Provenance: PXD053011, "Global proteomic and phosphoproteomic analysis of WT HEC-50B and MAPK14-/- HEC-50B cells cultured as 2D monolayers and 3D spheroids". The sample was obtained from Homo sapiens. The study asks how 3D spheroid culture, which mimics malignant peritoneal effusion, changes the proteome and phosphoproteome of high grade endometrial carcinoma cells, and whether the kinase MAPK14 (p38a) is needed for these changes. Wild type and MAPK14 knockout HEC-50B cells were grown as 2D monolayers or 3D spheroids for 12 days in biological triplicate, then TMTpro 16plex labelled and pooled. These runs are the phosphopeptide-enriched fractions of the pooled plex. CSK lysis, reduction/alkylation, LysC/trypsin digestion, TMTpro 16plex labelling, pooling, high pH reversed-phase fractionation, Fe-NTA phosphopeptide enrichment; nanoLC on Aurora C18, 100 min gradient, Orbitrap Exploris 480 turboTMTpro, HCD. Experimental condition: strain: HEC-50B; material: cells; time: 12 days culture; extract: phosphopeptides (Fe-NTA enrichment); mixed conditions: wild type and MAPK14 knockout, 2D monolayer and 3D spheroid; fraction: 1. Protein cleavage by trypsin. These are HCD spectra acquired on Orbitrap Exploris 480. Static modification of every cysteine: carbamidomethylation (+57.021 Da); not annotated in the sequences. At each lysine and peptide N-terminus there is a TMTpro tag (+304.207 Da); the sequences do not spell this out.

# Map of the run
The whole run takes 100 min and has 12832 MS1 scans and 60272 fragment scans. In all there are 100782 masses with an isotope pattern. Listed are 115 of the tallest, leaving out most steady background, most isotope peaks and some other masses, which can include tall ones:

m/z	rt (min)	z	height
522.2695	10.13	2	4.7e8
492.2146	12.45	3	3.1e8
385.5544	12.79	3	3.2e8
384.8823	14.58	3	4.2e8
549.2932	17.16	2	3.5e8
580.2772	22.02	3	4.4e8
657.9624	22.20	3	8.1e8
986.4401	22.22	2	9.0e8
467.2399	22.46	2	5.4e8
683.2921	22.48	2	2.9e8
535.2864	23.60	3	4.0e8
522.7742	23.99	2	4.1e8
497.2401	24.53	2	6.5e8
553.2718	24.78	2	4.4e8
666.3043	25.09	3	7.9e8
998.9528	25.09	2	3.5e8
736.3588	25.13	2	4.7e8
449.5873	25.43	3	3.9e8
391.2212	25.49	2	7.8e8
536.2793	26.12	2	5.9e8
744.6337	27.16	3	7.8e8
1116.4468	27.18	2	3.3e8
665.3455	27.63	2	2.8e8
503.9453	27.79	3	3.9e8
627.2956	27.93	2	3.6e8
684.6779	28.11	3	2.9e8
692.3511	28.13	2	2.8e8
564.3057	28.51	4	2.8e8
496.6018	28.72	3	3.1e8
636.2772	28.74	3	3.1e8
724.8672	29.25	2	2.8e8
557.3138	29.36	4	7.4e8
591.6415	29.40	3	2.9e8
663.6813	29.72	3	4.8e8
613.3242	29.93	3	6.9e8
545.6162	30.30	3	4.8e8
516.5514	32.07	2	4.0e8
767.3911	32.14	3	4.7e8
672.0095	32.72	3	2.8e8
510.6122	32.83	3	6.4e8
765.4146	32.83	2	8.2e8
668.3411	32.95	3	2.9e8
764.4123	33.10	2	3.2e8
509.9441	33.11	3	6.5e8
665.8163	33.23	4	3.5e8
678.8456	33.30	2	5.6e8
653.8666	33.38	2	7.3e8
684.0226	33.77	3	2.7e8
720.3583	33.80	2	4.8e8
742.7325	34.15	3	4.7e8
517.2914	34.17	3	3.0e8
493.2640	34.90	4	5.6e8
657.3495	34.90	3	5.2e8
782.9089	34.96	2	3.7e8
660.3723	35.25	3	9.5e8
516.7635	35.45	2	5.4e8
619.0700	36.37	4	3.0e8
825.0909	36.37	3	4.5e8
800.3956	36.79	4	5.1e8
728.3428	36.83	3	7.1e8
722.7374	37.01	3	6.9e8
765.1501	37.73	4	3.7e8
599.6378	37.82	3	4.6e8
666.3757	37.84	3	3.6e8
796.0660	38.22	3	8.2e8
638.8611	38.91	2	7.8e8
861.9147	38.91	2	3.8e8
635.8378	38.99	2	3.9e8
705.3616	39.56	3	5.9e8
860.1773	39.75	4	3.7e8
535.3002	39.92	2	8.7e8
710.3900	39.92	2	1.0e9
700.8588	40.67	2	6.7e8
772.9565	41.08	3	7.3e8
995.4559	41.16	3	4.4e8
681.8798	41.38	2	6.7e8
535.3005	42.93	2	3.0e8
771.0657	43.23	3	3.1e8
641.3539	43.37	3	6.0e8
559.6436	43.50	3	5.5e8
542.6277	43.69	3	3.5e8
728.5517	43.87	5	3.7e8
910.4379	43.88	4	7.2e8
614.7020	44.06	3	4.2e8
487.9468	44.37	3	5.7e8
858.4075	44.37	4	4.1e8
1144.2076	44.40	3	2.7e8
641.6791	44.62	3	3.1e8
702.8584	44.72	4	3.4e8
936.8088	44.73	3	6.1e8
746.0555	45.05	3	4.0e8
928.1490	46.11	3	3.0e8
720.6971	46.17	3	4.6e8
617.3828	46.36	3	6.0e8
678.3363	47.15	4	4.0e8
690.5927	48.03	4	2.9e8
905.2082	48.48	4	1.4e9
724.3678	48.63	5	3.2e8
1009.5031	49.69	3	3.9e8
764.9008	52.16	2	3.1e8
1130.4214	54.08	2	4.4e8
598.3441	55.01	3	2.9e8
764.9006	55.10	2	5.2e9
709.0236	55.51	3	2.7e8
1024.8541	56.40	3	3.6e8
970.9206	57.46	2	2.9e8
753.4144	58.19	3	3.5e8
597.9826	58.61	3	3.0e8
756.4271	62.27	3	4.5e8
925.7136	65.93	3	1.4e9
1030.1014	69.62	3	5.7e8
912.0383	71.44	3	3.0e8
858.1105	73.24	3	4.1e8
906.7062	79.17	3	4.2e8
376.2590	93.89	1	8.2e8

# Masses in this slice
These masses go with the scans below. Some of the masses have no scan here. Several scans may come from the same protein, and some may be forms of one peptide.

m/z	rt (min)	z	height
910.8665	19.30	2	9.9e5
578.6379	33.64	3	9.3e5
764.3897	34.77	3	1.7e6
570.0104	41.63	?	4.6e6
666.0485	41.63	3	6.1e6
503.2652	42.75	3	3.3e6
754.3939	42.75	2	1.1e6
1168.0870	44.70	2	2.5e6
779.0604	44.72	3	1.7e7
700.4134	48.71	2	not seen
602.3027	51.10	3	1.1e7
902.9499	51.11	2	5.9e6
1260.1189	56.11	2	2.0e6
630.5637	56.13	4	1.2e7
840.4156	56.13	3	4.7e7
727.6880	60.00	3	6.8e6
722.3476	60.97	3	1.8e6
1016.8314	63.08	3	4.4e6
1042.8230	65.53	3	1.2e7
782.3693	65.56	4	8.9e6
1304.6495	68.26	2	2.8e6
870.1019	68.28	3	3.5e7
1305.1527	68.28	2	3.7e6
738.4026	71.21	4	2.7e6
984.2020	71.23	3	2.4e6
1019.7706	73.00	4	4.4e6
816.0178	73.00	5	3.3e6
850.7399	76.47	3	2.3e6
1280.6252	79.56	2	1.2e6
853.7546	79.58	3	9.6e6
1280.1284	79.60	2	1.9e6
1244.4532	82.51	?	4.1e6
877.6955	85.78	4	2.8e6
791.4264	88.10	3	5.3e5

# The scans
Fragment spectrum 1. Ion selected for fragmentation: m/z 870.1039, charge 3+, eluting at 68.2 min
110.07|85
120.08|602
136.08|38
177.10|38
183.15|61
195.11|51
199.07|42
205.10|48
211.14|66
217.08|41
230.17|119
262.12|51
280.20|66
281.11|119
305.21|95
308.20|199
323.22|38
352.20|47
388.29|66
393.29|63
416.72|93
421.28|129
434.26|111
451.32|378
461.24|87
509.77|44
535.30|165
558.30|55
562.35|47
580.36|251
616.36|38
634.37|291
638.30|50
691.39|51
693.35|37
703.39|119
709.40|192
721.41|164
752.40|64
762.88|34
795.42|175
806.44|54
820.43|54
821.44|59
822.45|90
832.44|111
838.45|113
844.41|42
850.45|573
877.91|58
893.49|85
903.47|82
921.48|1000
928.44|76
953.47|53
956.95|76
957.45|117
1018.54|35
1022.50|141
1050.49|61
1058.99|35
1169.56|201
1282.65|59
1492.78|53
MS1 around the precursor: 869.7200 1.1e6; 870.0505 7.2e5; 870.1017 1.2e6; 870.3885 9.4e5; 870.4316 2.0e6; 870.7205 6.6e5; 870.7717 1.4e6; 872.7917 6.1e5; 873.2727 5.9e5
Likeliest peptide: ETVSEAPPLLFS(ph)DEEEK
Reliability: 0.99
Alternatives: n/a
Source protein: WASH complex subunit 2A (WASHC2A, Q641Q2) (or a close relative)
Fragment matches:
F immonium	120.08
internal PL-CO	183.15
internal PP	195.11
internal SE-H2O	199.07
internal PL	211.14
internal SE	217.08
intact tag	305.21
internal PPL	308.20
internal PPLL	421.28
b1	434.26
y1	451.32
b2	535.30
y2-H2O	562.35
y2	580.36
b3-H2O	616.36
b3	634.37
y3-H2O	691.39
b4-H2O	703.39
y3	709.40
b4	721.41
y11-H3PO4++	795.42
y4-H2O	820.43
a5	822.45
b5-H2O	832.44
y4	838.45
y11++	844.41
b5	850.45
a6	893.49
b6-H2O	903.47
b6	921.48
y5	953.47
b7	1018.54
y6-H3PO4	1022.50
y7-H3PO4	1169.56
y8-H3PO4	1282.65
y10-H3PO4	1492.78

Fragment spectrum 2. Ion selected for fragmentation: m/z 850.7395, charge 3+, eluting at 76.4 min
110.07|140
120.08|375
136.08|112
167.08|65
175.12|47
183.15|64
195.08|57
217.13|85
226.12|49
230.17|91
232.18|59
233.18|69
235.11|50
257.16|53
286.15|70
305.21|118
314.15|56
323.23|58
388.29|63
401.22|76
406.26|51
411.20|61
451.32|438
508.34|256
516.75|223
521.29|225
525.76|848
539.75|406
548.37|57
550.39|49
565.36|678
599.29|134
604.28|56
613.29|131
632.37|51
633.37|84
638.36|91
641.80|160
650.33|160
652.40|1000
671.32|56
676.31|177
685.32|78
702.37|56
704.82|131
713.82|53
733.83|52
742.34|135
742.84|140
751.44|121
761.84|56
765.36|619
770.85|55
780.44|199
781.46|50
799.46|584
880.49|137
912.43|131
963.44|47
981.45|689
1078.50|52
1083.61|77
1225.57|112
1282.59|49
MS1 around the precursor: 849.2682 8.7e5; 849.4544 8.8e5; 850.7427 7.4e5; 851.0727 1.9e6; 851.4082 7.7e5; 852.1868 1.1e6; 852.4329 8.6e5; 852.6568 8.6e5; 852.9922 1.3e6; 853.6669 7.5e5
Likeliest peptide: TDEDFS(ph)PFGSGGGLFSGGK
Reliability: 0.99
Alternatives: n/a
Source protein: WASH complex subunit 2A (WASHC2A, Q641Q2) (or a close relative)
Fragment matches:
F immonium	120.08
internal FS	235.11
intact tag	305.21
b1	406.26
y1	451.32
y2	508.34
b2	521.29
y3	565.36
b3	650.33
y4	652.40
b4	765.36
y5-H2O	781.46
y5	799.46
b5	912.43
b6-H3PO4	981.45
b7-H3PO4	1078.50
y9	1083.61
b8-H3PO4	1225.57
b9-H3PO4	1282.59

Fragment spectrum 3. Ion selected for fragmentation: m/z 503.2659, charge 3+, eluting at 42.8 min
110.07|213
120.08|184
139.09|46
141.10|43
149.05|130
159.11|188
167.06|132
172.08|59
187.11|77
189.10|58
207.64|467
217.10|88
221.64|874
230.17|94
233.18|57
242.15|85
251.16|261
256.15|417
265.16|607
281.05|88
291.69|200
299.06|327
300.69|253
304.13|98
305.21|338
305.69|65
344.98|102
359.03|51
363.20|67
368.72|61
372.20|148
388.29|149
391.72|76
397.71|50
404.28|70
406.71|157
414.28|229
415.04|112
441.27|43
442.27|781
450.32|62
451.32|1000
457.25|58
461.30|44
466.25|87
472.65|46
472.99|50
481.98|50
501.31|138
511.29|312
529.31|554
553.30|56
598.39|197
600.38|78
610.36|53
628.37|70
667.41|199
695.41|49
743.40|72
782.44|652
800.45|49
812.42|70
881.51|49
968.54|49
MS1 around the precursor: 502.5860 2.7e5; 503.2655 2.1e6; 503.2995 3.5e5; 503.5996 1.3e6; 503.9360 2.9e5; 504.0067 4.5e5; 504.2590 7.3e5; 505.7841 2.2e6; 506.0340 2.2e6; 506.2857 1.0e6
Likeliest peptide: HSVDS(ph)FK
Reliability: 0.99
Alternatives: n/a
Source protein: WASH complex subunit 2A (WASHC2A, Q641Q2)
Fragment matches:
H immonium	110.07
F immonium	120.08
internal SV-CO	159.11
internal SV	187.11
b1++	221.64
b2-H2O++	256.15
b2++	265.16
intact tag	305.21
b3-H2O++	305.69
b4-H2O++	363.20
b4++	372.20
y4-H3PO4++	391.72
b5-H3PO4++	406.71
a1	414.28
b1	442.27
y1	451.32
a2	501.31
b2-H2O	511.29
b2	529.31
y2	598.39
a3	600.38
b3-H2O	610.36
b3	628.37
y3-H3PO4	667.41
b4	743.40
y4-H3PO4	782.44
b5-H3PO4	812.42
y5-H3PO4	881.51
y6-H3PO4	968.54

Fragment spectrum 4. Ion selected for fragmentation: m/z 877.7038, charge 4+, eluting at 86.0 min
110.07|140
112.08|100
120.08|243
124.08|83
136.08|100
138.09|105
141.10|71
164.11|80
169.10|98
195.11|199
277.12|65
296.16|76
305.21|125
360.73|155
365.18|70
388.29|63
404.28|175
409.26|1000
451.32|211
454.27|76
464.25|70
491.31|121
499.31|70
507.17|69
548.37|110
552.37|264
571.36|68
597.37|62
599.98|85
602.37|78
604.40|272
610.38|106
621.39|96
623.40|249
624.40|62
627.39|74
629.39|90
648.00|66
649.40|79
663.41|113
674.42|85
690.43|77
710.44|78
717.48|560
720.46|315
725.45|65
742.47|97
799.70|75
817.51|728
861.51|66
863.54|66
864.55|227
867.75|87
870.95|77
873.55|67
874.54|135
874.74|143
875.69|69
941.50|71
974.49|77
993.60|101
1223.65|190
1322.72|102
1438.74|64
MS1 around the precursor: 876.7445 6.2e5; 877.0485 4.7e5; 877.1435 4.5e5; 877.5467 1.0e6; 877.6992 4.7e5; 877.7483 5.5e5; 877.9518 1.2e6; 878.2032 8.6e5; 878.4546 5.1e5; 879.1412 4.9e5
Likeliest peptide: VSLLFEDDVDSGGSLFGS(ph)PPTSVPPATK
Reliability: 0.50
Alternatives: VSLLFEDDVDS(ph)GGSLFGSPPTSVPPATK, 0.15; VSLLFEDDVDSGGS(ph)LFGSPPTSVPPATK, 0.10; VSLLFEDDVDSGGSLFGSPPTS(ph)VPPATK, 0.10
The fragments leave the site open.
Source protein: WASH complex subunit 2A (WASHC2A, Q641Q2) (or a close relative)
Fragment matches (top candidate):
F immonium	120.08
internal PA-CO	141.10
internal PA	169.10
internal PP	195.11
internal FE	277.12
internal PPT	296.16
intact tag	305.21
y4++	360.73
b1	404.28
y5++	409.26
y1	451.32
b2	491.31
internal FEDD	507.17
y2	552.37
b3	604.40
y3	623.40
b4	717.48
y4	720.46
y5	817.51
b5	864.55
b6	993.60
b8	1223.65
b9	1322.72

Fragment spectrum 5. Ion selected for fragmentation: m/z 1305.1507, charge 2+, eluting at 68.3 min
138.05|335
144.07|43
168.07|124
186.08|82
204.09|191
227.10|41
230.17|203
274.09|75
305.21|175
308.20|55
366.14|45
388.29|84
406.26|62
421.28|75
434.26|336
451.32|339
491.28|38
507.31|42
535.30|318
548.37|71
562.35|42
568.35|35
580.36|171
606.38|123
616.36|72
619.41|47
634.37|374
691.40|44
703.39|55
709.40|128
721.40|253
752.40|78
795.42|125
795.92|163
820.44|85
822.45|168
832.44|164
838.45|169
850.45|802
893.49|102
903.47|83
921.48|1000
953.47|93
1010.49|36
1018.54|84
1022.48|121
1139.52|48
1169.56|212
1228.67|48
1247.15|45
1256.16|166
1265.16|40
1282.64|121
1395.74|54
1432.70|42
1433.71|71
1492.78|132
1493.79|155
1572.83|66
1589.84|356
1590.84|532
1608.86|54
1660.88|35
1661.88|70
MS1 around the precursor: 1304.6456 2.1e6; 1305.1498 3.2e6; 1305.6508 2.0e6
Likeliest peptide: ETVSEAPPLLFS(ph)DEEEK via the M+1 peak
Reliability: 0.99
Alternatives: n/a
Source protein: WASH complex subunit 2A (WASHC2A, Q641Q2) (or a close relative)
Fragment matches:
intact tag	305.21
internal PPL	308.20
a1	406.26
internal PPLL	421.28
b1	434.26
y1	451.32
a2	507.31
b2	535.30
y2-H2O	562.35
internal PPLLF	568.35
y2	580.36
a3	606.38
b3-H2O	616.36
b3	634.37
y3-H2O	691.40
b4-H2O	703.39
y3	709.40
b4	721.40
y11-H3PO4++	795.42
y11-H3PO4++ iso1	795.92
y4-H2O	820.44
a5	822.45
b5-H2O	832.44
y4	838.45
b5	850.45
a6	893.49
b6-H2O	903.47
b6	921.48
y5	953.47
b7	1018.54
y7-H3PO4	1169.56
b9	1228.67
y8-H3PO4	1282.64
y9-H3PO4	1395.74
y10-H3PO4	1492.78
y10-H3PO4 iso1	1493.79
y11-H3PO4	1589.84
y11-H3PO4 iso1	1590.84
y12-H3PO4	1660.88
y12-H3PO4 iso1	1661.88

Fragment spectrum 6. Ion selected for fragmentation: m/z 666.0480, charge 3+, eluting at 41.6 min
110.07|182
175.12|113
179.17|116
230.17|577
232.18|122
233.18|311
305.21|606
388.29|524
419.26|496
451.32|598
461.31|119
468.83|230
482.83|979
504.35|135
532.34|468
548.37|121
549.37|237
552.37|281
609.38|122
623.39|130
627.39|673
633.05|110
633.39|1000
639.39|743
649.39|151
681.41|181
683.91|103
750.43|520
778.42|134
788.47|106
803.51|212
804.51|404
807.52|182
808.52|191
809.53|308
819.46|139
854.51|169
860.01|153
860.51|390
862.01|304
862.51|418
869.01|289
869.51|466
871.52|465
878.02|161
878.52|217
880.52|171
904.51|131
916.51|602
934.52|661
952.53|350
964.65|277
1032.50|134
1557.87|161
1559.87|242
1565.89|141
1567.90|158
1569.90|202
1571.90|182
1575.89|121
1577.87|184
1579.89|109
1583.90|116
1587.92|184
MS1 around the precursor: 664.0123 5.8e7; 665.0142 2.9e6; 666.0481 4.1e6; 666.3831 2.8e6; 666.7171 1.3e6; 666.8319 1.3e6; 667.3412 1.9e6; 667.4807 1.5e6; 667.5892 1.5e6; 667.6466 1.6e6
Likeliest peptide: NLKPSS(ph)ETK
Reliability: 0.95
Alternatives: NLKPS(ph)SETK, 0.05
The fragments leave the site open.
Source protein: WASH complex subunit 2A (WASHC2A, Q641Q2) (or a close relative)
Fragment matches (top candidate):
intact tag	305.21
b1	419.26
y1	451.32
b3++	482.83
a2	504.35
b2	532.34
y2	552.37
b6-H3PO4++	609.38
precursor-H3PO4+++	633.39
y3	681.41
y7-H3PO4++	683.91
y4-H3PO4	750.43
y6-H3PO4	934.52
b3	964.65
y6	1032.50
y8-H2O	1559.87
y8	1577.87

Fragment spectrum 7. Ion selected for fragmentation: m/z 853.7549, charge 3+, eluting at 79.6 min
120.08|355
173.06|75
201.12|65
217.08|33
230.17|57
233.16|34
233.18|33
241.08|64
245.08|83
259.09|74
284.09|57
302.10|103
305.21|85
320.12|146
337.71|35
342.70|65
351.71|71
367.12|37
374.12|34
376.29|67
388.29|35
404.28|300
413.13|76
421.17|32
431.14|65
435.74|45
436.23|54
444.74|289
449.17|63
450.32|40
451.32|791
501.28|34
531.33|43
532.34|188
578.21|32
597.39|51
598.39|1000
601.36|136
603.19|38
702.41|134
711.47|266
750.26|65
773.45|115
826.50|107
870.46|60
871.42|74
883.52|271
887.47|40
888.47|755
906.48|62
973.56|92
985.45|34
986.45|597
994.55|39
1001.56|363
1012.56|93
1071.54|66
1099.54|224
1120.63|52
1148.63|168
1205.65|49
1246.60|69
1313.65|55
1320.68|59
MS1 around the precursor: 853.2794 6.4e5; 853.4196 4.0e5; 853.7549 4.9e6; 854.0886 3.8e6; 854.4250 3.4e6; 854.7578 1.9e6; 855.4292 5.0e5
Likeliest peptide: VQS(ph)TADIFGDEEGDLFK
Reliability: 0.90
Alternatives: VQST(ph)ADIFGDEEGDLFK, 0.10
The fragments leave the site open.
Source protein: WASH complex subunit 2A (WASHC2A, Q641Q2) (or a close relative)
Fragment matches (top candidate):
F immonium	120.08
internal GD	173.06
internal DE-CO	217.08
internal EE-H2O	241.08
internal DE	245.08
internal EE	259.09
internal GDE-H2O	284.09
internal GDE	302.10
intact tag	305.21
internal FGD	320.12
internal DEE	374.12
a1	376.29
b1	404.28
internal GDEE	431.14
internal FGDE	449.17
y1	451.32
b2	532.34
y2	598.39
b3-H3PO4	601.36
b4-H3PO4	702.41
y3	711.47
b5-H3PO4	773.45
y4	826.50
b5	871.42
y5	883.52
b6-H3PO4	888.47
b6	986.45
y6-H2O	994.55
b7-H3PO4	1001.56
y6	1012.56
a7	1071.54
b7	1099.54
b8-H3PO4	1148.63
b9-H3PO4	1205.65
b8	1246.60
y9	1313.65
b10-H3PO4	1320.68

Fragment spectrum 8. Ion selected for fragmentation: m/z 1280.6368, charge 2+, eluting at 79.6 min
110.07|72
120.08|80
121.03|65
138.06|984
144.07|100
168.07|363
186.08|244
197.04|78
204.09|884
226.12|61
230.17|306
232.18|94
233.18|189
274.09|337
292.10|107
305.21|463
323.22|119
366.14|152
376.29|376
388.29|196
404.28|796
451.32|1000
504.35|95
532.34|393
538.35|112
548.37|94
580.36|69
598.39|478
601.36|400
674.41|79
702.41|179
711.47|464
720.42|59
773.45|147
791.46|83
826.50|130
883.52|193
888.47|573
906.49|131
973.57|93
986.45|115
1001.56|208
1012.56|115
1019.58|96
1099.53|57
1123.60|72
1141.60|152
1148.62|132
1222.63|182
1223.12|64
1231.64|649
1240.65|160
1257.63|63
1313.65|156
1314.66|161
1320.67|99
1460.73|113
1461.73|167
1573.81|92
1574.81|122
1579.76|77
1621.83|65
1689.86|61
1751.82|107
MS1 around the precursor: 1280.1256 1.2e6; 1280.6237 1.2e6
Likeliest peptide: VQS(ph)TADIFGDEEGDLFK via the M+1 peak
Reliability: 0.85
Alternatives: VQST(ph)ADIFGDEEGDLFK via the M+1 peak, 0.10
The fragments leave the site open.
Source protein: WASH complex subunit 2A (WASHC2A, Q641Q2) (or a close relative)
Fragment matches (top candidate):
F immonium	120.08
intact tag	305.21
a1	376.29
b1	404.28
y1	451.32
a2	504.35
b2	532.34
y2	598.39
b3-H3PO4	601.36
b4-H3PO4	702.41
y3	711.47
b5-H3PO4	773.45
y4	826.50
y5	883.52
b6-H3PO4	888.47
b6	986.45
b7-H3PO4	1001.56
y6	1012.56
b7	1099.53
y7-H2O	1123.60
y7	1141.60
b8-H3PO4	1148.62
y9	1313.65
b10-H3PO4	1320.67
y10	1460.73
y10 iso1	1461.73
y11	1573.81
y11 iso1	1574.81

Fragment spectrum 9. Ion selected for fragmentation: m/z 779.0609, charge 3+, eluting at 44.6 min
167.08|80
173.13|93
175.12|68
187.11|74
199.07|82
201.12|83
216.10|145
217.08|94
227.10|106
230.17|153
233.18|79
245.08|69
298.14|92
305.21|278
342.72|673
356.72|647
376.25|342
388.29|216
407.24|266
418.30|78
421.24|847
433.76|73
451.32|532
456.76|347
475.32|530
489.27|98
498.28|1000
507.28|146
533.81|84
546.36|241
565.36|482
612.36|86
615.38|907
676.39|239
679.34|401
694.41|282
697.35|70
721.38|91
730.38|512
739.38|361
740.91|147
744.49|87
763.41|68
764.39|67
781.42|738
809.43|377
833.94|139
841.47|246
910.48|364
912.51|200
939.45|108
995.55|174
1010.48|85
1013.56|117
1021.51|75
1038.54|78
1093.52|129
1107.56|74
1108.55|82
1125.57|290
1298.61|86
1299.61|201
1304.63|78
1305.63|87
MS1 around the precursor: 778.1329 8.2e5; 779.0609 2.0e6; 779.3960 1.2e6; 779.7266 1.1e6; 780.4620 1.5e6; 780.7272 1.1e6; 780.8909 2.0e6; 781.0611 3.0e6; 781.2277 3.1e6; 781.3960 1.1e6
Likeliest peptide: AVAS(ph)PEATVSQTDENK
Reliability: 0.99
Alternatives: n/a
Source protein: WASH complex subunit 2A (WASHC2A, Q641Q2) (or a close relative)
Fragment matches:
internal PEA	298.14
intact tag	305.21
b1	376.25
y1	451.32
b2	475.32
b3	546.36
y2	565.36
b4-H3PO4	615.38
y3-H2O	676.39
y3	694.41
y4	809.43
b6-H3PO4	841.47
y5	910.48
b7-H3PO4	912.51
b6	939.45
b7	1010.48
b8-H3PO4	1013.56
y6-NH3	1021.51
y6	1038.54
b8-H2O	1093.52
y7-H2O	1107.56
y7-H2O iso1	1108.55
y7	1125.57

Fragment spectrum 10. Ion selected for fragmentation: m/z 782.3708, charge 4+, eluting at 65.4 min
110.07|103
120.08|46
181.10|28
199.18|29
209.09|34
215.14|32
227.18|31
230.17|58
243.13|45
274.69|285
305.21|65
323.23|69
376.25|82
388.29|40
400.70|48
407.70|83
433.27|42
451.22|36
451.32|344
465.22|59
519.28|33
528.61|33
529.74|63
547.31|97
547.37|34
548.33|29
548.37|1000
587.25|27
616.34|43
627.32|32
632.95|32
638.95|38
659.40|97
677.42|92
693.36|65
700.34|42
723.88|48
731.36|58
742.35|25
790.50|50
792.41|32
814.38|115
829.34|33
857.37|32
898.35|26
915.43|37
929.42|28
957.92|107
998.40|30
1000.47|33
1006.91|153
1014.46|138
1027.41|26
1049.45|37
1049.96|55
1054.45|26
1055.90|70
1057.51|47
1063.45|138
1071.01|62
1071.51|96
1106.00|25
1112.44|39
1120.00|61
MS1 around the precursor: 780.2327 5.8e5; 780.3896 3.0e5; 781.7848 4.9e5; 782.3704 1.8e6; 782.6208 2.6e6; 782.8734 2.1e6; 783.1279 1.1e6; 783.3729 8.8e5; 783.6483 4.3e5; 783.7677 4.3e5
Likeliest peptide: AGNS(ph)DS(ph)EEDDANGRVELILEPK
Reliability: 0.99
Alternatives: n/a
Source protein: WASH complex subunit 2A (WASHC2A, Q641Q2) (or a close relative)
Fragment matches:
internal LI-CO	199.18
internal EL-CO	215.14
internal LI	227.18
internal EL	243.13
y2++	274.69
intact tag	305.21
b1	376.25
b2	433.27
y1	451.32
b3	547.31
y12+++	548.33
y2	548.37
b4-H3PO4	616.34
y3-H2O	659.40
y3	677.42
b5-H3PO4	731.36
y4	790.50
b5	829.34
b16-H3PO4++	1006.91
b7-H3PO4	1027.41
b16++	1055.90
b17-H3PO4++	1063.45
b17++	1112.44
b18-H3PO4++	1120.00

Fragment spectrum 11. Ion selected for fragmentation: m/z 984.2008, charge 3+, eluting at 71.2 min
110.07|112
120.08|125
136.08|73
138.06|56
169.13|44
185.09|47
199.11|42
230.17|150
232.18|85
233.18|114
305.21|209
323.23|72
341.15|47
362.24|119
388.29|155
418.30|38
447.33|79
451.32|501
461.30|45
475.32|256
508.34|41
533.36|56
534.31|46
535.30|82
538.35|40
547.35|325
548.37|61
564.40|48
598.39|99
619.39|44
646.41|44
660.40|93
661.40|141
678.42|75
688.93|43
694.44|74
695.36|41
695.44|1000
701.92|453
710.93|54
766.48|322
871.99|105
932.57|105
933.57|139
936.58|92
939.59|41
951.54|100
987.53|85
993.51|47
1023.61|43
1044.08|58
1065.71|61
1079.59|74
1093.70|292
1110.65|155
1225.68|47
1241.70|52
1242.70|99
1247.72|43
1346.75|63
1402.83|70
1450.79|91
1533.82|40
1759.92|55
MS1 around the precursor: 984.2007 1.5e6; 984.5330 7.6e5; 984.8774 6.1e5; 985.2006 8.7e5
Likeliest peptide: GIWKPET(ph)PQDSSGLAPFK
Reliability: 0.99
Alternatives: n/a
Source protein: WASH complex subunit 2A (WASHC2A, Q641Q2) (or a close relative)
Fragment matches:
F immonium	120.08
intact tag	305.21
internal PQD	341.15
b1	362.24
a2	447.33
y1	451.32
b2	475.32
b4-H2O++	538.35
b4++	547.35
y2	598.39
internal WK	619.39
b6++	660.40
b3	661.40
y3	695.44
b7-H3PO4++	701.92
y4	766.48
b10-H3PO4++	871.99
y6	936.58
precursor-H3PO4+++	951.54
b13-H3PO4++	987.53
y7	1023.61
b14-H3PO4++	1044.08
a4	1065.71
b15-H3PO4++	1079.59
b4	1093.70
y8	1110.65
y9	1225.68
b7-H3PO4	1402.83
y11	1450.79
y12-H3PO4	1533.82
y14-H3PO4	1759.92

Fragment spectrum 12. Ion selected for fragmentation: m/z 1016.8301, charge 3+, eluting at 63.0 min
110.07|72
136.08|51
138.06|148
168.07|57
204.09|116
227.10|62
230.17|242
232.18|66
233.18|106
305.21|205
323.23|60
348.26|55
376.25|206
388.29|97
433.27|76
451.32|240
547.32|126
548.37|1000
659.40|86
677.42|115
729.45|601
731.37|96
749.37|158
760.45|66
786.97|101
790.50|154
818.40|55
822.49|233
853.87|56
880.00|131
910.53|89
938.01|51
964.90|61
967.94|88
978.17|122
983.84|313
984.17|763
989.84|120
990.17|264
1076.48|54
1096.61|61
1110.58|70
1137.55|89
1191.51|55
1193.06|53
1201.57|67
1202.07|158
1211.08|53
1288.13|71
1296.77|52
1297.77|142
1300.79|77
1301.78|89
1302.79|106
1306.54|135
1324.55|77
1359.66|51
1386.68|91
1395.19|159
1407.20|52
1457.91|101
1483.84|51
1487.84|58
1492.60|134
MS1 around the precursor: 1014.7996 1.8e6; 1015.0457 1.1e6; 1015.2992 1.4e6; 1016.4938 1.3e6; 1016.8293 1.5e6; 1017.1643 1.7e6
Likeliest peptide: AGNSDS(ph)EEDDAN(deam)GRVELILEPK via the M+1 peak
Reliability: 0.90
Alternatives: n/a
Source protein: WASH complex subunit 2A (WASHC2A, Q641Q2) (or a close relative)
Fragment matches:
internal EP	227.10
intact tag	305.21
a1	348.26
b1	376.25
b2	433.27
y1	451.32
b3	547.32
y2	548.37
y3-H2O	659.40
y3	677.42
y10++	729.45
b5-H2O	731.37
b5	749.37
y11++	786.97
y4	790.50
b6-H3PO4	818.40
y12++	822.49
y13++	880.00
precursor-H3PO4+++	983.84
precursor-H3PO4+++ iso1	984.17
b8-H3PO4	1076.48
b9-H3PO4	1191.51
b20-H3PO4++	1201.57
b20-H3PO4++ iso1	1202.07
b10-H3PO4	1306.54
y10	1457.91
b12-H3PO4	1492.60

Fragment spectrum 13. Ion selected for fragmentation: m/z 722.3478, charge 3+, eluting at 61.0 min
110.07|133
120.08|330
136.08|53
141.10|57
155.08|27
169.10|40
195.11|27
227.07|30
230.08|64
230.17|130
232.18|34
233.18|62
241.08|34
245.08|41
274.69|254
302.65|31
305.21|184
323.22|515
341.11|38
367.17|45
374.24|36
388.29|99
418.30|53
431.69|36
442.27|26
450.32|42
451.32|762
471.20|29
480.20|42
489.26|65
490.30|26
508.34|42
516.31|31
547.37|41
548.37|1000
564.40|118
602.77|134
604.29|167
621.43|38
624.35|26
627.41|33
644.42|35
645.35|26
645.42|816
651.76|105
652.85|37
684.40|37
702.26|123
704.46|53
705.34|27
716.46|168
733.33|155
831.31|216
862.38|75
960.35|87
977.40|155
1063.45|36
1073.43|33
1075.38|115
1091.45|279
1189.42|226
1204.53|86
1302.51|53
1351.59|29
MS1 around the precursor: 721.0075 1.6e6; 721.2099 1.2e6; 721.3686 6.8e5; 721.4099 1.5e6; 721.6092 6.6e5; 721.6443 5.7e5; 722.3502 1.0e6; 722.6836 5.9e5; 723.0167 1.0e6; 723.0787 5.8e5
Likeliest peptide: S(ph)DDEEDNLFAPPK
Reliability: 0.99
Alternatives: n/a
Source protein: WASH complex subunit 2A (WASHC2A, Q641Q2) (or a close relative)
Fragment matches:
F immonium	120.08
internal AP-CO	141.10
internal AP	169.10
internal PP	195.11
internal DE-H2O	227.07
internal DN	230.08
internal DE	245.08
y2++	274.69
intact tag	305.21
y3++	323.22
y1	451.32
b2-H3PO4	489.26
y2	548.37
b3-H3PO4	604.29
y3-H2O	627.41
y3	645.42
b3	702.26
y4	716.46
b4-H3PO4	733.33
b4	831.31
b5-H3PO4	862.38
b5	960.35
b6-H3PO4	977.40
b6	1075.38
b7-H3PO4	1091.45
b7	1189.42
b8-H3PO4	1204.53
b8	1302.51
b9-H3PO4	1351.59

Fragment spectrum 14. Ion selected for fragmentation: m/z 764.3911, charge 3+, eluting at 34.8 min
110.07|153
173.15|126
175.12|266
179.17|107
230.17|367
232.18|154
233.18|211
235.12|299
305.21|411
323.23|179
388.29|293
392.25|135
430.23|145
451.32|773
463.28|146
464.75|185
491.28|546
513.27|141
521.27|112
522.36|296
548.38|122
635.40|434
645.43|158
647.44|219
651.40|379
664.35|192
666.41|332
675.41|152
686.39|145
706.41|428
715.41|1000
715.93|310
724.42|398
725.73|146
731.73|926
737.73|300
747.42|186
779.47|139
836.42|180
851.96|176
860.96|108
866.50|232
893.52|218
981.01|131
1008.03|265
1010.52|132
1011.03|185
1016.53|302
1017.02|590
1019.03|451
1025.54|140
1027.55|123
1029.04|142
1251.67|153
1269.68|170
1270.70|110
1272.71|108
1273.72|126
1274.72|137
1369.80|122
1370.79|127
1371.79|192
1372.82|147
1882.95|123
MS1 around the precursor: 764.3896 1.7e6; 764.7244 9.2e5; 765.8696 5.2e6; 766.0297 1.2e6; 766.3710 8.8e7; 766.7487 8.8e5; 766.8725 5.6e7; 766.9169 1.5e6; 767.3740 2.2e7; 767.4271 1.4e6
Likeliest peptide: GEPRDS(ph)GTLQSQEAK
Reliability: 0.90
Alternatives: GEPRDSGT(ph)LQSQEAK, 0.05
The fragments leave the site open.
Source protein: WASH complex subunit 2A (WASHC2A, Q641Q2) (or a close relative)
Fragment matches (top candidate):
intact tag	305.21
b5++	430.23
y1	451.32
a2	463.28
b6-H3PO4++	464.75
b2	491.28
y2	522.36
y3	651.40
b10-H3PO4++	664.35
precursor-H3PO4+++	731.73
b13-H3PO4++	836.42
y13-H3PO4++	851.96
y5	866.50

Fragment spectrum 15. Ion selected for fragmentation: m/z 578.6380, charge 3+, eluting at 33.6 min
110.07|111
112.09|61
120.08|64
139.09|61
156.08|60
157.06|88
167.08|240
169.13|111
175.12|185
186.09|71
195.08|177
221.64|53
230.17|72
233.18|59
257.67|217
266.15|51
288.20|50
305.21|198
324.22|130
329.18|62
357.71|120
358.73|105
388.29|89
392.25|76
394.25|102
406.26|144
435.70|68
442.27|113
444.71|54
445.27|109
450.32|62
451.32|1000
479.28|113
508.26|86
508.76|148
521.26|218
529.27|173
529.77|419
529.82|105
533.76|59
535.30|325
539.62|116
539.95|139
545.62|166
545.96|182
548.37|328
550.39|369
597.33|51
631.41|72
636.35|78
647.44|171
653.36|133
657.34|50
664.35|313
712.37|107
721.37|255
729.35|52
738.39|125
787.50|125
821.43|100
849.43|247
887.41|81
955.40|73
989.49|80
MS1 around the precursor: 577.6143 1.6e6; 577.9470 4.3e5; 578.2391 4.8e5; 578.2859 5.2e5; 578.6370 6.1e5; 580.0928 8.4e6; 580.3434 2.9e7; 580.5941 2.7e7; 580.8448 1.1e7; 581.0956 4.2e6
Likeliest peptide: TEEGQAS(ph)PVK
Reliability: 0.99
Alternatives: n/a
Source protein: Zinc finger protein 792 (ZNF792, Q3KQV3)
Fragment matches:
intact tag	305.21
y3++	324.22
y4-H3PO4++	358.73
y5-H3PO4++	394.25
b1	406.26
y1	451.32
b2	535.30
y2	550.39
a3	636.35
y3	647.44
b3	664.35
b4	721.37
y5-H3PO4	787.50
a5	821.43
b5	849.43
b7-H3PO4	989.49

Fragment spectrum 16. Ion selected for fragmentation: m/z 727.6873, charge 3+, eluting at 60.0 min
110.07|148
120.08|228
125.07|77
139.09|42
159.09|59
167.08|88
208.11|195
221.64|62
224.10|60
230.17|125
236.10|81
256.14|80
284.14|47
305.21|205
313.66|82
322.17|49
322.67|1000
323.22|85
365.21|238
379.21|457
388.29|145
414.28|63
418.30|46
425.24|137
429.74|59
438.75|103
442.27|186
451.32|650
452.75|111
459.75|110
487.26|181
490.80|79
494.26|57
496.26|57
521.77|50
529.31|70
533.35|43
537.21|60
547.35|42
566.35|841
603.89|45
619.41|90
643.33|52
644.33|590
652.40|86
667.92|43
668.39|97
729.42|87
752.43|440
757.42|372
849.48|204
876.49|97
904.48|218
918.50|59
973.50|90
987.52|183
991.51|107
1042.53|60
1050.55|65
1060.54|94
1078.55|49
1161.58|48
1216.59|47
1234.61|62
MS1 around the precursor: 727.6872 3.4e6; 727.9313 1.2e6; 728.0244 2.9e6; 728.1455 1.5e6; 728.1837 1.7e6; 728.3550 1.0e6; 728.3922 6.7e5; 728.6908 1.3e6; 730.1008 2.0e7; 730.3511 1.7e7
Likeliest peptide: HSDLFSSSS(ph)PWDK
Reliability: 0.95
Alternatives: n/a
Source protein: WASH complex subunit 2A (WASHC2A, Q641Q2) (or a close relative)
Fragment matches:
H immonium	110.07
F immonium	120.08
W immonium	159.09
b1++	221.64
internal PW-CO	256.14
internal PW	284.14
intact tag	305.21
b3-H2O++	313.66
b3++	322.67
b4++	379.21
a1	414.28
y4++	425.24
b1	442.27
y1	451.32
b5++	452.75
y5-H3PO4++	459.75
b6-H2O++	487.26
b6++	496.26
b2	529.31
y2	566.35
b3	644.33
a4	729.42
y3	752.43
b4	757.42
y4	849.48
a5	876.49
b5	904.48
y5-H3PO4	918.50
b6-H2O	973.50
b6	991.51
a7	1050.55
b7-H2O	1060.54
b7	1078.55
b9-H3PO4	1234.61

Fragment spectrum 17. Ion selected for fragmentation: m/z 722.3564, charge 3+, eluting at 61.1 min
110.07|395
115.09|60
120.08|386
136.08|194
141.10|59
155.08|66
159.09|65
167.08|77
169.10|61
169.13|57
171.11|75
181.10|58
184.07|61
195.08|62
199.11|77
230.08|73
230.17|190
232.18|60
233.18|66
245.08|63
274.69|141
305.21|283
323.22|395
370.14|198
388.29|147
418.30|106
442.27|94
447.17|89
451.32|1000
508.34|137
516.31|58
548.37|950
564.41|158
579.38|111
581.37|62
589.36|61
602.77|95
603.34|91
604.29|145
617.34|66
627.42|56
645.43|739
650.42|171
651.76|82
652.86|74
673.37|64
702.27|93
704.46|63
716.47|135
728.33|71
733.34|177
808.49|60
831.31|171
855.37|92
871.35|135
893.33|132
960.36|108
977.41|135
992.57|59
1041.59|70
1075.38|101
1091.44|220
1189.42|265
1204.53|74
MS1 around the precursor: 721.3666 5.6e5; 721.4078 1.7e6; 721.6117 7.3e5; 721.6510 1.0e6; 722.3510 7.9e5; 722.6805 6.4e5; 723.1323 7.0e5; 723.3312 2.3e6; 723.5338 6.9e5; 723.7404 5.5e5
The same precursor as scan 13 and at about the same time. Recurring here: that scan's b6, b7, y1, y2, y2++, y3, y3++ and y4.
Likeliest peptide: S(ph)DDEEDNLFAPPK
Reliability: 0.90
Alternatives: n/a
Source protein: WASH complex subunit 2A (WASHC2A, Q641Q2) (or a close relative)
Fragment matches:
F immonium	120.08
internal AP-CO	141.10
internal AP	169.10
internal DN	230.08
internal DE	245.08
y2++	274.69
intact tag	305.21
y3++	323.22
y1	451.32
y2	548.37
b3-H3PO4	604.29
y3-H2O	627.42
y3	645.43
b3	702.27
y4	716.47
b4-H3PO4	733.34
b4	831.31
b5	960.36
b6-H3PO4	977.41
b6	1075.38
b7-H3PO4	1091.44
b7	1189.42
b8-H3PO4	1204.53

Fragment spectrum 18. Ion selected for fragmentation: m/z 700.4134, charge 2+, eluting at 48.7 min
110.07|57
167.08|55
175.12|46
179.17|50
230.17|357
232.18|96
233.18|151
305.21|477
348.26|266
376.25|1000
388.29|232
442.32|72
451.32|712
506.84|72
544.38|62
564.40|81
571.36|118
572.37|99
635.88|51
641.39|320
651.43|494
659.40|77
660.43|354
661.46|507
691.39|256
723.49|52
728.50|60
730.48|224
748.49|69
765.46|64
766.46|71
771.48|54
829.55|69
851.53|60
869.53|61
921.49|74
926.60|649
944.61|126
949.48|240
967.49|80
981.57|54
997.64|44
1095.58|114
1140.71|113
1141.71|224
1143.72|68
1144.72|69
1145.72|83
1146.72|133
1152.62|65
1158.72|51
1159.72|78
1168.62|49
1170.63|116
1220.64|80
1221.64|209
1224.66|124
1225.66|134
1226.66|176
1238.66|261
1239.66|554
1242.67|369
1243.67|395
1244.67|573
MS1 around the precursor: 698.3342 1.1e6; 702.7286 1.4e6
Likeliest peptide: APVS(ph)PLK
Reliability: 0.99
Alternatives: n/a
Source protein: Ribosomal protein S6 kinase beta-2 (RPS6KB2, Q9UBS0)
Fragment matches:
intact tag	305.21
a1	348.26
b1	376.25
y1	451.32
a3	544.38
y2	564.40
b3	572.37
b4-H3PO4	641.39
precursor-H3PO4++	651.43
y3	661.46
y4-H3PO4	730.48
y5-H3PO4	829.55
b6-H3PO4	851.53
y6-H3PO4	926.60

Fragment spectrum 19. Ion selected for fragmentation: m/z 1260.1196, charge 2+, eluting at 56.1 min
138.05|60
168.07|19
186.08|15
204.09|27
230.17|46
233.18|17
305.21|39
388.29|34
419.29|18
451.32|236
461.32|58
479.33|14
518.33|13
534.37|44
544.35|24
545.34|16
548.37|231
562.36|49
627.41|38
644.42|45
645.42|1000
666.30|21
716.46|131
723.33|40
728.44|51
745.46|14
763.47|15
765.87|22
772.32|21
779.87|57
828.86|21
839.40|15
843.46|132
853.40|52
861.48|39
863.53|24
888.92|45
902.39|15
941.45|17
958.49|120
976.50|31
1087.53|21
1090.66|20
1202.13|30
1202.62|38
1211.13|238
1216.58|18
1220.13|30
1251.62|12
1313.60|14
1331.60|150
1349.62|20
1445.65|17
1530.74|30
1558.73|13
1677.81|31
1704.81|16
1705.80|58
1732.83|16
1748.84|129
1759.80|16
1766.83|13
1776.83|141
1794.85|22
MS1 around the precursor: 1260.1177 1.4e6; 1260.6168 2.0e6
Against scan 17, this peptide measures about 354.18 Da heavier. The peaks in common include that scan's y1, y2, y3 and y4.
Likeliest peptide: RTPS(ph)DDEEDNLFAPPK
Reliability: 0.98
Alternatives: n/a
Source protein: WASH complex subunit 2A (WASHC2A, Q641Q2) (or a close relative)
Fragment matches:
intact tag	305.21
y1	451.32
b1	461.32
a2	534.37
b2-H2O	544.35
b2-NH3	545.34
y2	548.37
b2	562.36
y3-H2O	627.41
y3	645.42
b9-H3PO4++	666.30
y4	716.46
b10-H3PO4++	723.33
b4-H3PO4	728.44
b10++	772.32
b11-H3PO4++	779.87
b11++	828.86
b5-H3PO4	843.46
b12-H3PO4++	853.40
y5	863.53
b13-H3PO4++	888.92
b12++	902.39
b6-H3PO4	958.49
b7-H3PO4	1087.53
y7	1090.66
precursor-H3PO4++	1211.13
b8-H3PO4	1216.58
b9-H3PO4	1331.60
b10-H3PO4	1445.65
b11-H3PO4	1558.73
b12-H3PO4	1705.80
b13-H3PO4	1776.83

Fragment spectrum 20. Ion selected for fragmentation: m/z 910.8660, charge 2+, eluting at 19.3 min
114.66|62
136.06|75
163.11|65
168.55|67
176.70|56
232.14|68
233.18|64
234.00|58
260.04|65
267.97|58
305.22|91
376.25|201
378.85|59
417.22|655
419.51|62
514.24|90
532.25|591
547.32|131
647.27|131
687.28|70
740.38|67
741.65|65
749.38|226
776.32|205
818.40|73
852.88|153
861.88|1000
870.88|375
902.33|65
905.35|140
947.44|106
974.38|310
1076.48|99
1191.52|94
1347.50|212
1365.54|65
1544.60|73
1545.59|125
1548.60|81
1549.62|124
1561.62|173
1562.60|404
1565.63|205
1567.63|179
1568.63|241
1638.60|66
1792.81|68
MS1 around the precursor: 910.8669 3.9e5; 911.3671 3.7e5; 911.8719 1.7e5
Likeliest peptide: AGNSDS(ph)EEDDANGR
Reliability: 0.99
Alternatives: n/a
Source protein: WASH complex subunit 2A (WASHC2A, Q641Q2) (or a close relative)
Fragment matches:
y2	232.14
intact tag	305.22
b1	376.25
y4	417.22
y5-H2O	514.24
y5	532.25
b3	547.32
y6	647.27
b5	749.38
y7	776.32
b6-H3PO4	818.40
precursor-H3PO4++	861.88
y8	905.35
b7-H3PO4	947.44
y9-H3PO4	974.38
b8-H3PO4	1076.48
b9-H3PO4	1191.52
y13-H3PO4	1347.50

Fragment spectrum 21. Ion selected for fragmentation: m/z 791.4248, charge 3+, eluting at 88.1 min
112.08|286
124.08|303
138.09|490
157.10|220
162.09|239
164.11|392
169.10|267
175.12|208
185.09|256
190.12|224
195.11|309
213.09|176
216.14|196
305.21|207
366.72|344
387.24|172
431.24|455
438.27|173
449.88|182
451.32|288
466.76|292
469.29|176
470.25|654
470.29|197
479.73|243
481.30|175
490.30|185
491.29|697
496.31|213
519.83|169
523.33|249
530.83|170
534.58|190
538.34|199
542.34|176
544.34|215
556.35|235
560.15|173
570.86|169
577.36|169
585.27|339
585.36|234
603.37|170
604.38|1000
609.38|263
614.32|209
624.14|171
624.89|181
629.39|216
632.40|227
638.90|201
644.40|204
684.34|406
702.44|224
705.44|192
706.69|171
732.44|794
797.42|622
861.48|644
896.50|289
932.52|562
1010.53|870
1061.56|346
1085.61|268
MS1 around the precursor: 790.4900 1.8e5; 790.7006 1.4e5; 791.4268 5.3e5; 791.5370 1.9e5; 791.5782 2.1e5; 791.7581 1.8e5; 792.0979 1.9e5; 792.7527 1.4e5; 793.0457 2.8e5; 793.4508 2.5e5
Likeliest peptide: WIQEAETTVNVLVDASHR
Reliability: 0.99
Alternatives: n/a
Source protein: Utrophin (UTRN, P46939)
Fragment matches:
y1	175.12
intact tag	305.21
y4	470.25
b1	491.29
y5	585.27
b2	604.38
y6	684.34
b3	732.44
y7	797.42
b4	861.48
y8	896.50
b5	932.52
y9	1010.53
b6	1061.56

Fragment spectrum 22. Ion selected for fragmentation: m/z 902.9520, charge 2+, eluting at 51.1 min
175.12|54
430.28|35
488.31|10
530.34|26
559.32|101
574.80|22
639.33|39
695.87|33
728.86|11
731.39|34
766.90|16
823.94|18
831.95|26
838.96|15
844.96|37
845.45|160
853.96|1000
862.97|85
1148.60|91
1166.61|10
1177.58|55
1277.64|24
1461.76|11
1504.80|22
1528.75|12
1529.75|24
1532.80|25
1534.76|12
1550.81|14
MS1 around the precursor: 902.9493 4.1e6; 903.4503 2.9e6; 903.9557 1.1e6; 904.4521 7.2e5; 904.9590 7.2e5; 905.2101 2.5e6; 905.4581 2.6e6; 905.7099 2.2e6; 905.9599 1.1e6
Likeliest peptide: S(ph)RPTSFADELAAR
Reliability: 0.98
Alternatives: n/a
Source protein: WASH complex subunit 2A (WASHC2A, Q641Q2) (or a close relative)
Fragment matches:
y1	175.12
y4	430.28
b2-H3PO4	530.34
y5	559.32
b8-H3PO4++	574.80
b9-H3PO4++	639.33
b10-H3PO4++	695.87
b11-H3PO4++	731.39
b12-H3PO4++	766.90
precursor-H3PO4++	853.96
b8-H3PO4	1148.60
y11	1177.58
b9-H3PO4	1277.64
b11-H3PO4	1461.76
b12-H3PO4	1532.80

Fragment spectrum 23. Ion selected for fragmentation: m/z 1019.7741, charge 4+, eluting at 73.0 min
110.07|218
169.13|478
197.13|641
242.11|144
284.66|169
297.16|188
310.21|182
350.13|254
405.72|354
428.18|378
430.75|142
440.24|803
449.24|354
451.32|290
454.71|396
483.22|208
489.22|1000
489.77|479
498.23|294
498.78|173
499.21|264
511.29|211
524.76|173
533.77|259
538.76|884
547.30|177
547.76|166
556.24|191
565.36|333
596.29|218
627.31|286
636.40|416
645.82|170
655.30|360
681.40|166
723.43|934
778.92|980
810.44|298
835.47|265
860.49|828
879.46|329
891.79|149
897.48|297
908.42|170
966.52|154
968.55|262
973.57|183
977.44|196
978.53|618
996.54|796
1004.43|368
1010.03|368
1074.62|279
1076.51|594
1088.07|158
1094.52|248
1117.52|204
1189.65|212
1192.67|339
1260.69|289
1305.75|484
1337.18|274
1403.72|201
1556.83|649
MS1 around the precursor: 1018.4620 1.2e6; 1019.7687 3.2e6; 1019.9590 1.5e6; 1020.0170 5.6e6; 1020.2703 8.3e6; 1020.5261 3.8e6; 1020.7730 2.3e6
Likeliest peptide: S(ph)HGLESVPVLPGSGEAGVSFDLPAQADTLHSANK
Reliability: 0.99
Alternatives: n/a
Source protein: WASH complex subunit 2A (WASHC2A, Q641Q2) (or a close relative)
Fragment matches:
H immonium	110.07
internal VP-CO	169.13
internal VP	197.13
internal PGS	242.11
b3-H3PO4++	284.66
internal PAQ	297.16
internal PVL	310.21
internal SFD	350.13
b5-H3PO4++	405.72
internal PGSGE	428.18
y5++	430.75
b6-H3PO4++	449.24
y1	451.32
b5++	454.71
internal PAQAD	483.22
b6-H2O++	489.22
b6++	498.23
b7-H3PO4++	498.78
internal PGSGEA	499.21
b2-H3PO4	511.29
b7-H2O++	538.76
b8-H3PO4++	547.30
b7++	547.76
y2	565.36
b8++	596.29
y3	636.40
b9++	645.82
b4-H3PO4	681.40
y4	723.43
y12++	778.92
b5-H3PO4	810.44
y13++	835.47
y5	860.49
y24+++	891.79
b6-H3PO4	897.48
b5	908.42
y15++	966.52
y6	973.57
b6-H2O	977.44
b7-H3PO4	996.54
y16++	1010.03
y7	1074.62
b7-H2O	1076.51
y18++	1088.07
b7	1094.52
y8	1189.65
b9-H3PO4	1192.67
y9	1260.69
b10-H3PO4	1305.75
y24++	1337.18
b10	1403.72
y12	1556.83

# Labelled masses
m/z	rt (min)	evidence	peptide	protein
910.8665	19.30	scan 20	AGNSDS(ph)EEDDANGR	WASHC2A (or a close relative)
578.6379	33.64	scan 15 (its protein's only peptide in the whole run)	TEEGQAS(ph)PVK	ZNF792 (rests on one peptide)
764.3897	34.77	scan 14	GEPRDS(ph)GTLQSQEAK (site uncertain)	WASHC2A (or a close relative)
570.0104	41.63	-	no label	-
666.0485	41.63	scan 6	NLKPSS(ph)ETK (site uncertain)	WASHC2A (or a close relative)
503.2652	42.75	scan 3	HSVDS(ph)FK	WASHC2A
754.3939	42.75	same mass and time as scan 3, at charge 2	HSVDS(ph)FK	WASHC2A
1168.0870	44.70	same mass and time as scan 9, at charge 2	AVAS(ph)PEATVSQTDENK	WASHC2A (or a close relative)
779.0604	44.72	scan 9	AVAS(ph)PEATVSQTDENK	WASHC2A (or a close relative)
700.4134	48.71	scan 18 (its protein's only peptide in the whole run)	APVS(ph)PLK	RPS6KB2 (rests on one peptide)
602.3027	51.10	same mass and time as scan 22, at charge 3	S(ph)RPTSFADELAAR	WASHC2A (or a close relative)
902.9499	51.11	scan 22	S(ph)RPTSFADELAAR	WASHC2A (or a close relative)
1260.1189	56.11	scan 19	RTPS(ph)DDEEDNLFAPPK	WASHC2A (or a close relative)
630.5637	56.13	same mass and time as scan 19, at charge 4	RTPS(ph)DDEEDNLFAPPK	WASHC2A (or a close relative)
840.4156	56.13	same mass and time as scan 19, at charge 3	RTPS(ph)DDEEDNLFAPPK	WASHC2A (or a close relative)
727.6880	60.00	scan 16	HSDLFSSSS(ph)PWDK	WASHC2A (or a close relative)
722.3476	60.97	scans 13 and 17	S(ph)DDEEDNLFAPPK	WASHC2A (or a close relative)
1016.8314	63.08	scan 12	AGNSDS(ph)EEDDAN(deam)GRVELILEPK via the M+1 peak	WASHC2A (or a close relative)
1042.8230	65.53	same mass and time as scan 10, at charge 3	AGNS(ph)DS(ph)EEDDANGRVELILEPK	WASHC2A (or a close relative)
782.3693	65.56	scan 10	AGNS(ph)DS(ph)EEDDANGRVELILEPK	WASHC2A (or a close relative)
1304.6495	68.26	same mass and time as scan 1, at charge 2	ETVSEAPPLLFS(ph)DEEEK	WASHC2A (or a close relative)
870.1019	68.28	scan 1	ETVSEAPPLLFS(ph)DEEEK	WASHC2A (or a close relative)
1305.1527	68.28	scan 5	ETVSEAPPLLFS(ph)DEEEK via the M+1 peak	WASHC2A (or a close relative)
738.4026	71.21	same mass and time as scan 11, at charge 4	GIWKPET(ph)PQDSSGLAPFK	WASHC2A (or a close relative)
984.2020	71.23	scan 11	GIWKPET(ph)PQDSSGLAPFK	WASHC2A (or a close relative)
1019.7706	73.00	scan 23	S(ph)HGLESVPVLPGSGEAGVSFDLPAQADTLHSANK	WASHC2A (or a close relative)
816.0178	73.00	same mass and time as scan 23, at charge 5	S(ph)HGLESVPVLPGSGEAGVSFDLPAQADTLHSANK	WASHC2A (or a close relative)
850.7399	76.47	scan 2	TDEDFS(ph)PFGSGGGLFSGGK	WASHC2A (or a close relative)
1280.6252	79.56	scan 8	VQS(ph)TADIFGDEEGDLFK via the M+1 peak (site uncertain)	WASHC2A (or a close relative)
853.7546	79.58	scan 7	VQS(ph)TADIFGDEEGDLFK (site uncertain)	WASHC2A (or a close relative)
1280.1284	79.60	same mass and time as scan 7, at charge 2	VQS(ph)TADIFGDEEGDLFK (site uncertain)	WASHC2A (or a close relative)
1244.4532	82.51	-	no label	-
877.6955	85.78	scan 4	VSLLFEDDVDSGGSLFGS(ph)PPTSVPPATK (site uncertain)	WASHC2A (or a close relative)
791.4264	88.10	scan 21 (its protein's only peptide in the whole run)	WIQEAETTVNVLVDASHR	UTRN (rests on one peptide)

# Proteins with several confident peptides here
- Scans 1, 2, 3, 4, 5, 6, 7, 8, 9, 10, 11, 12, 13, 14, 16, 17, 19, 20, 22 and 23: 16 peptides of WASH complex subunit 2A (WASHC2A, Q641Q2). These scans cover residues 155-176, 284-296, 330-345, 347-365, 476-492, 495-510, 524-532, 643-657, 687-714, 717-733, 779-791, 908-914, 929-946 and 996-1029 of its 1341 residues. 15 of the peptides could also come from a close relative.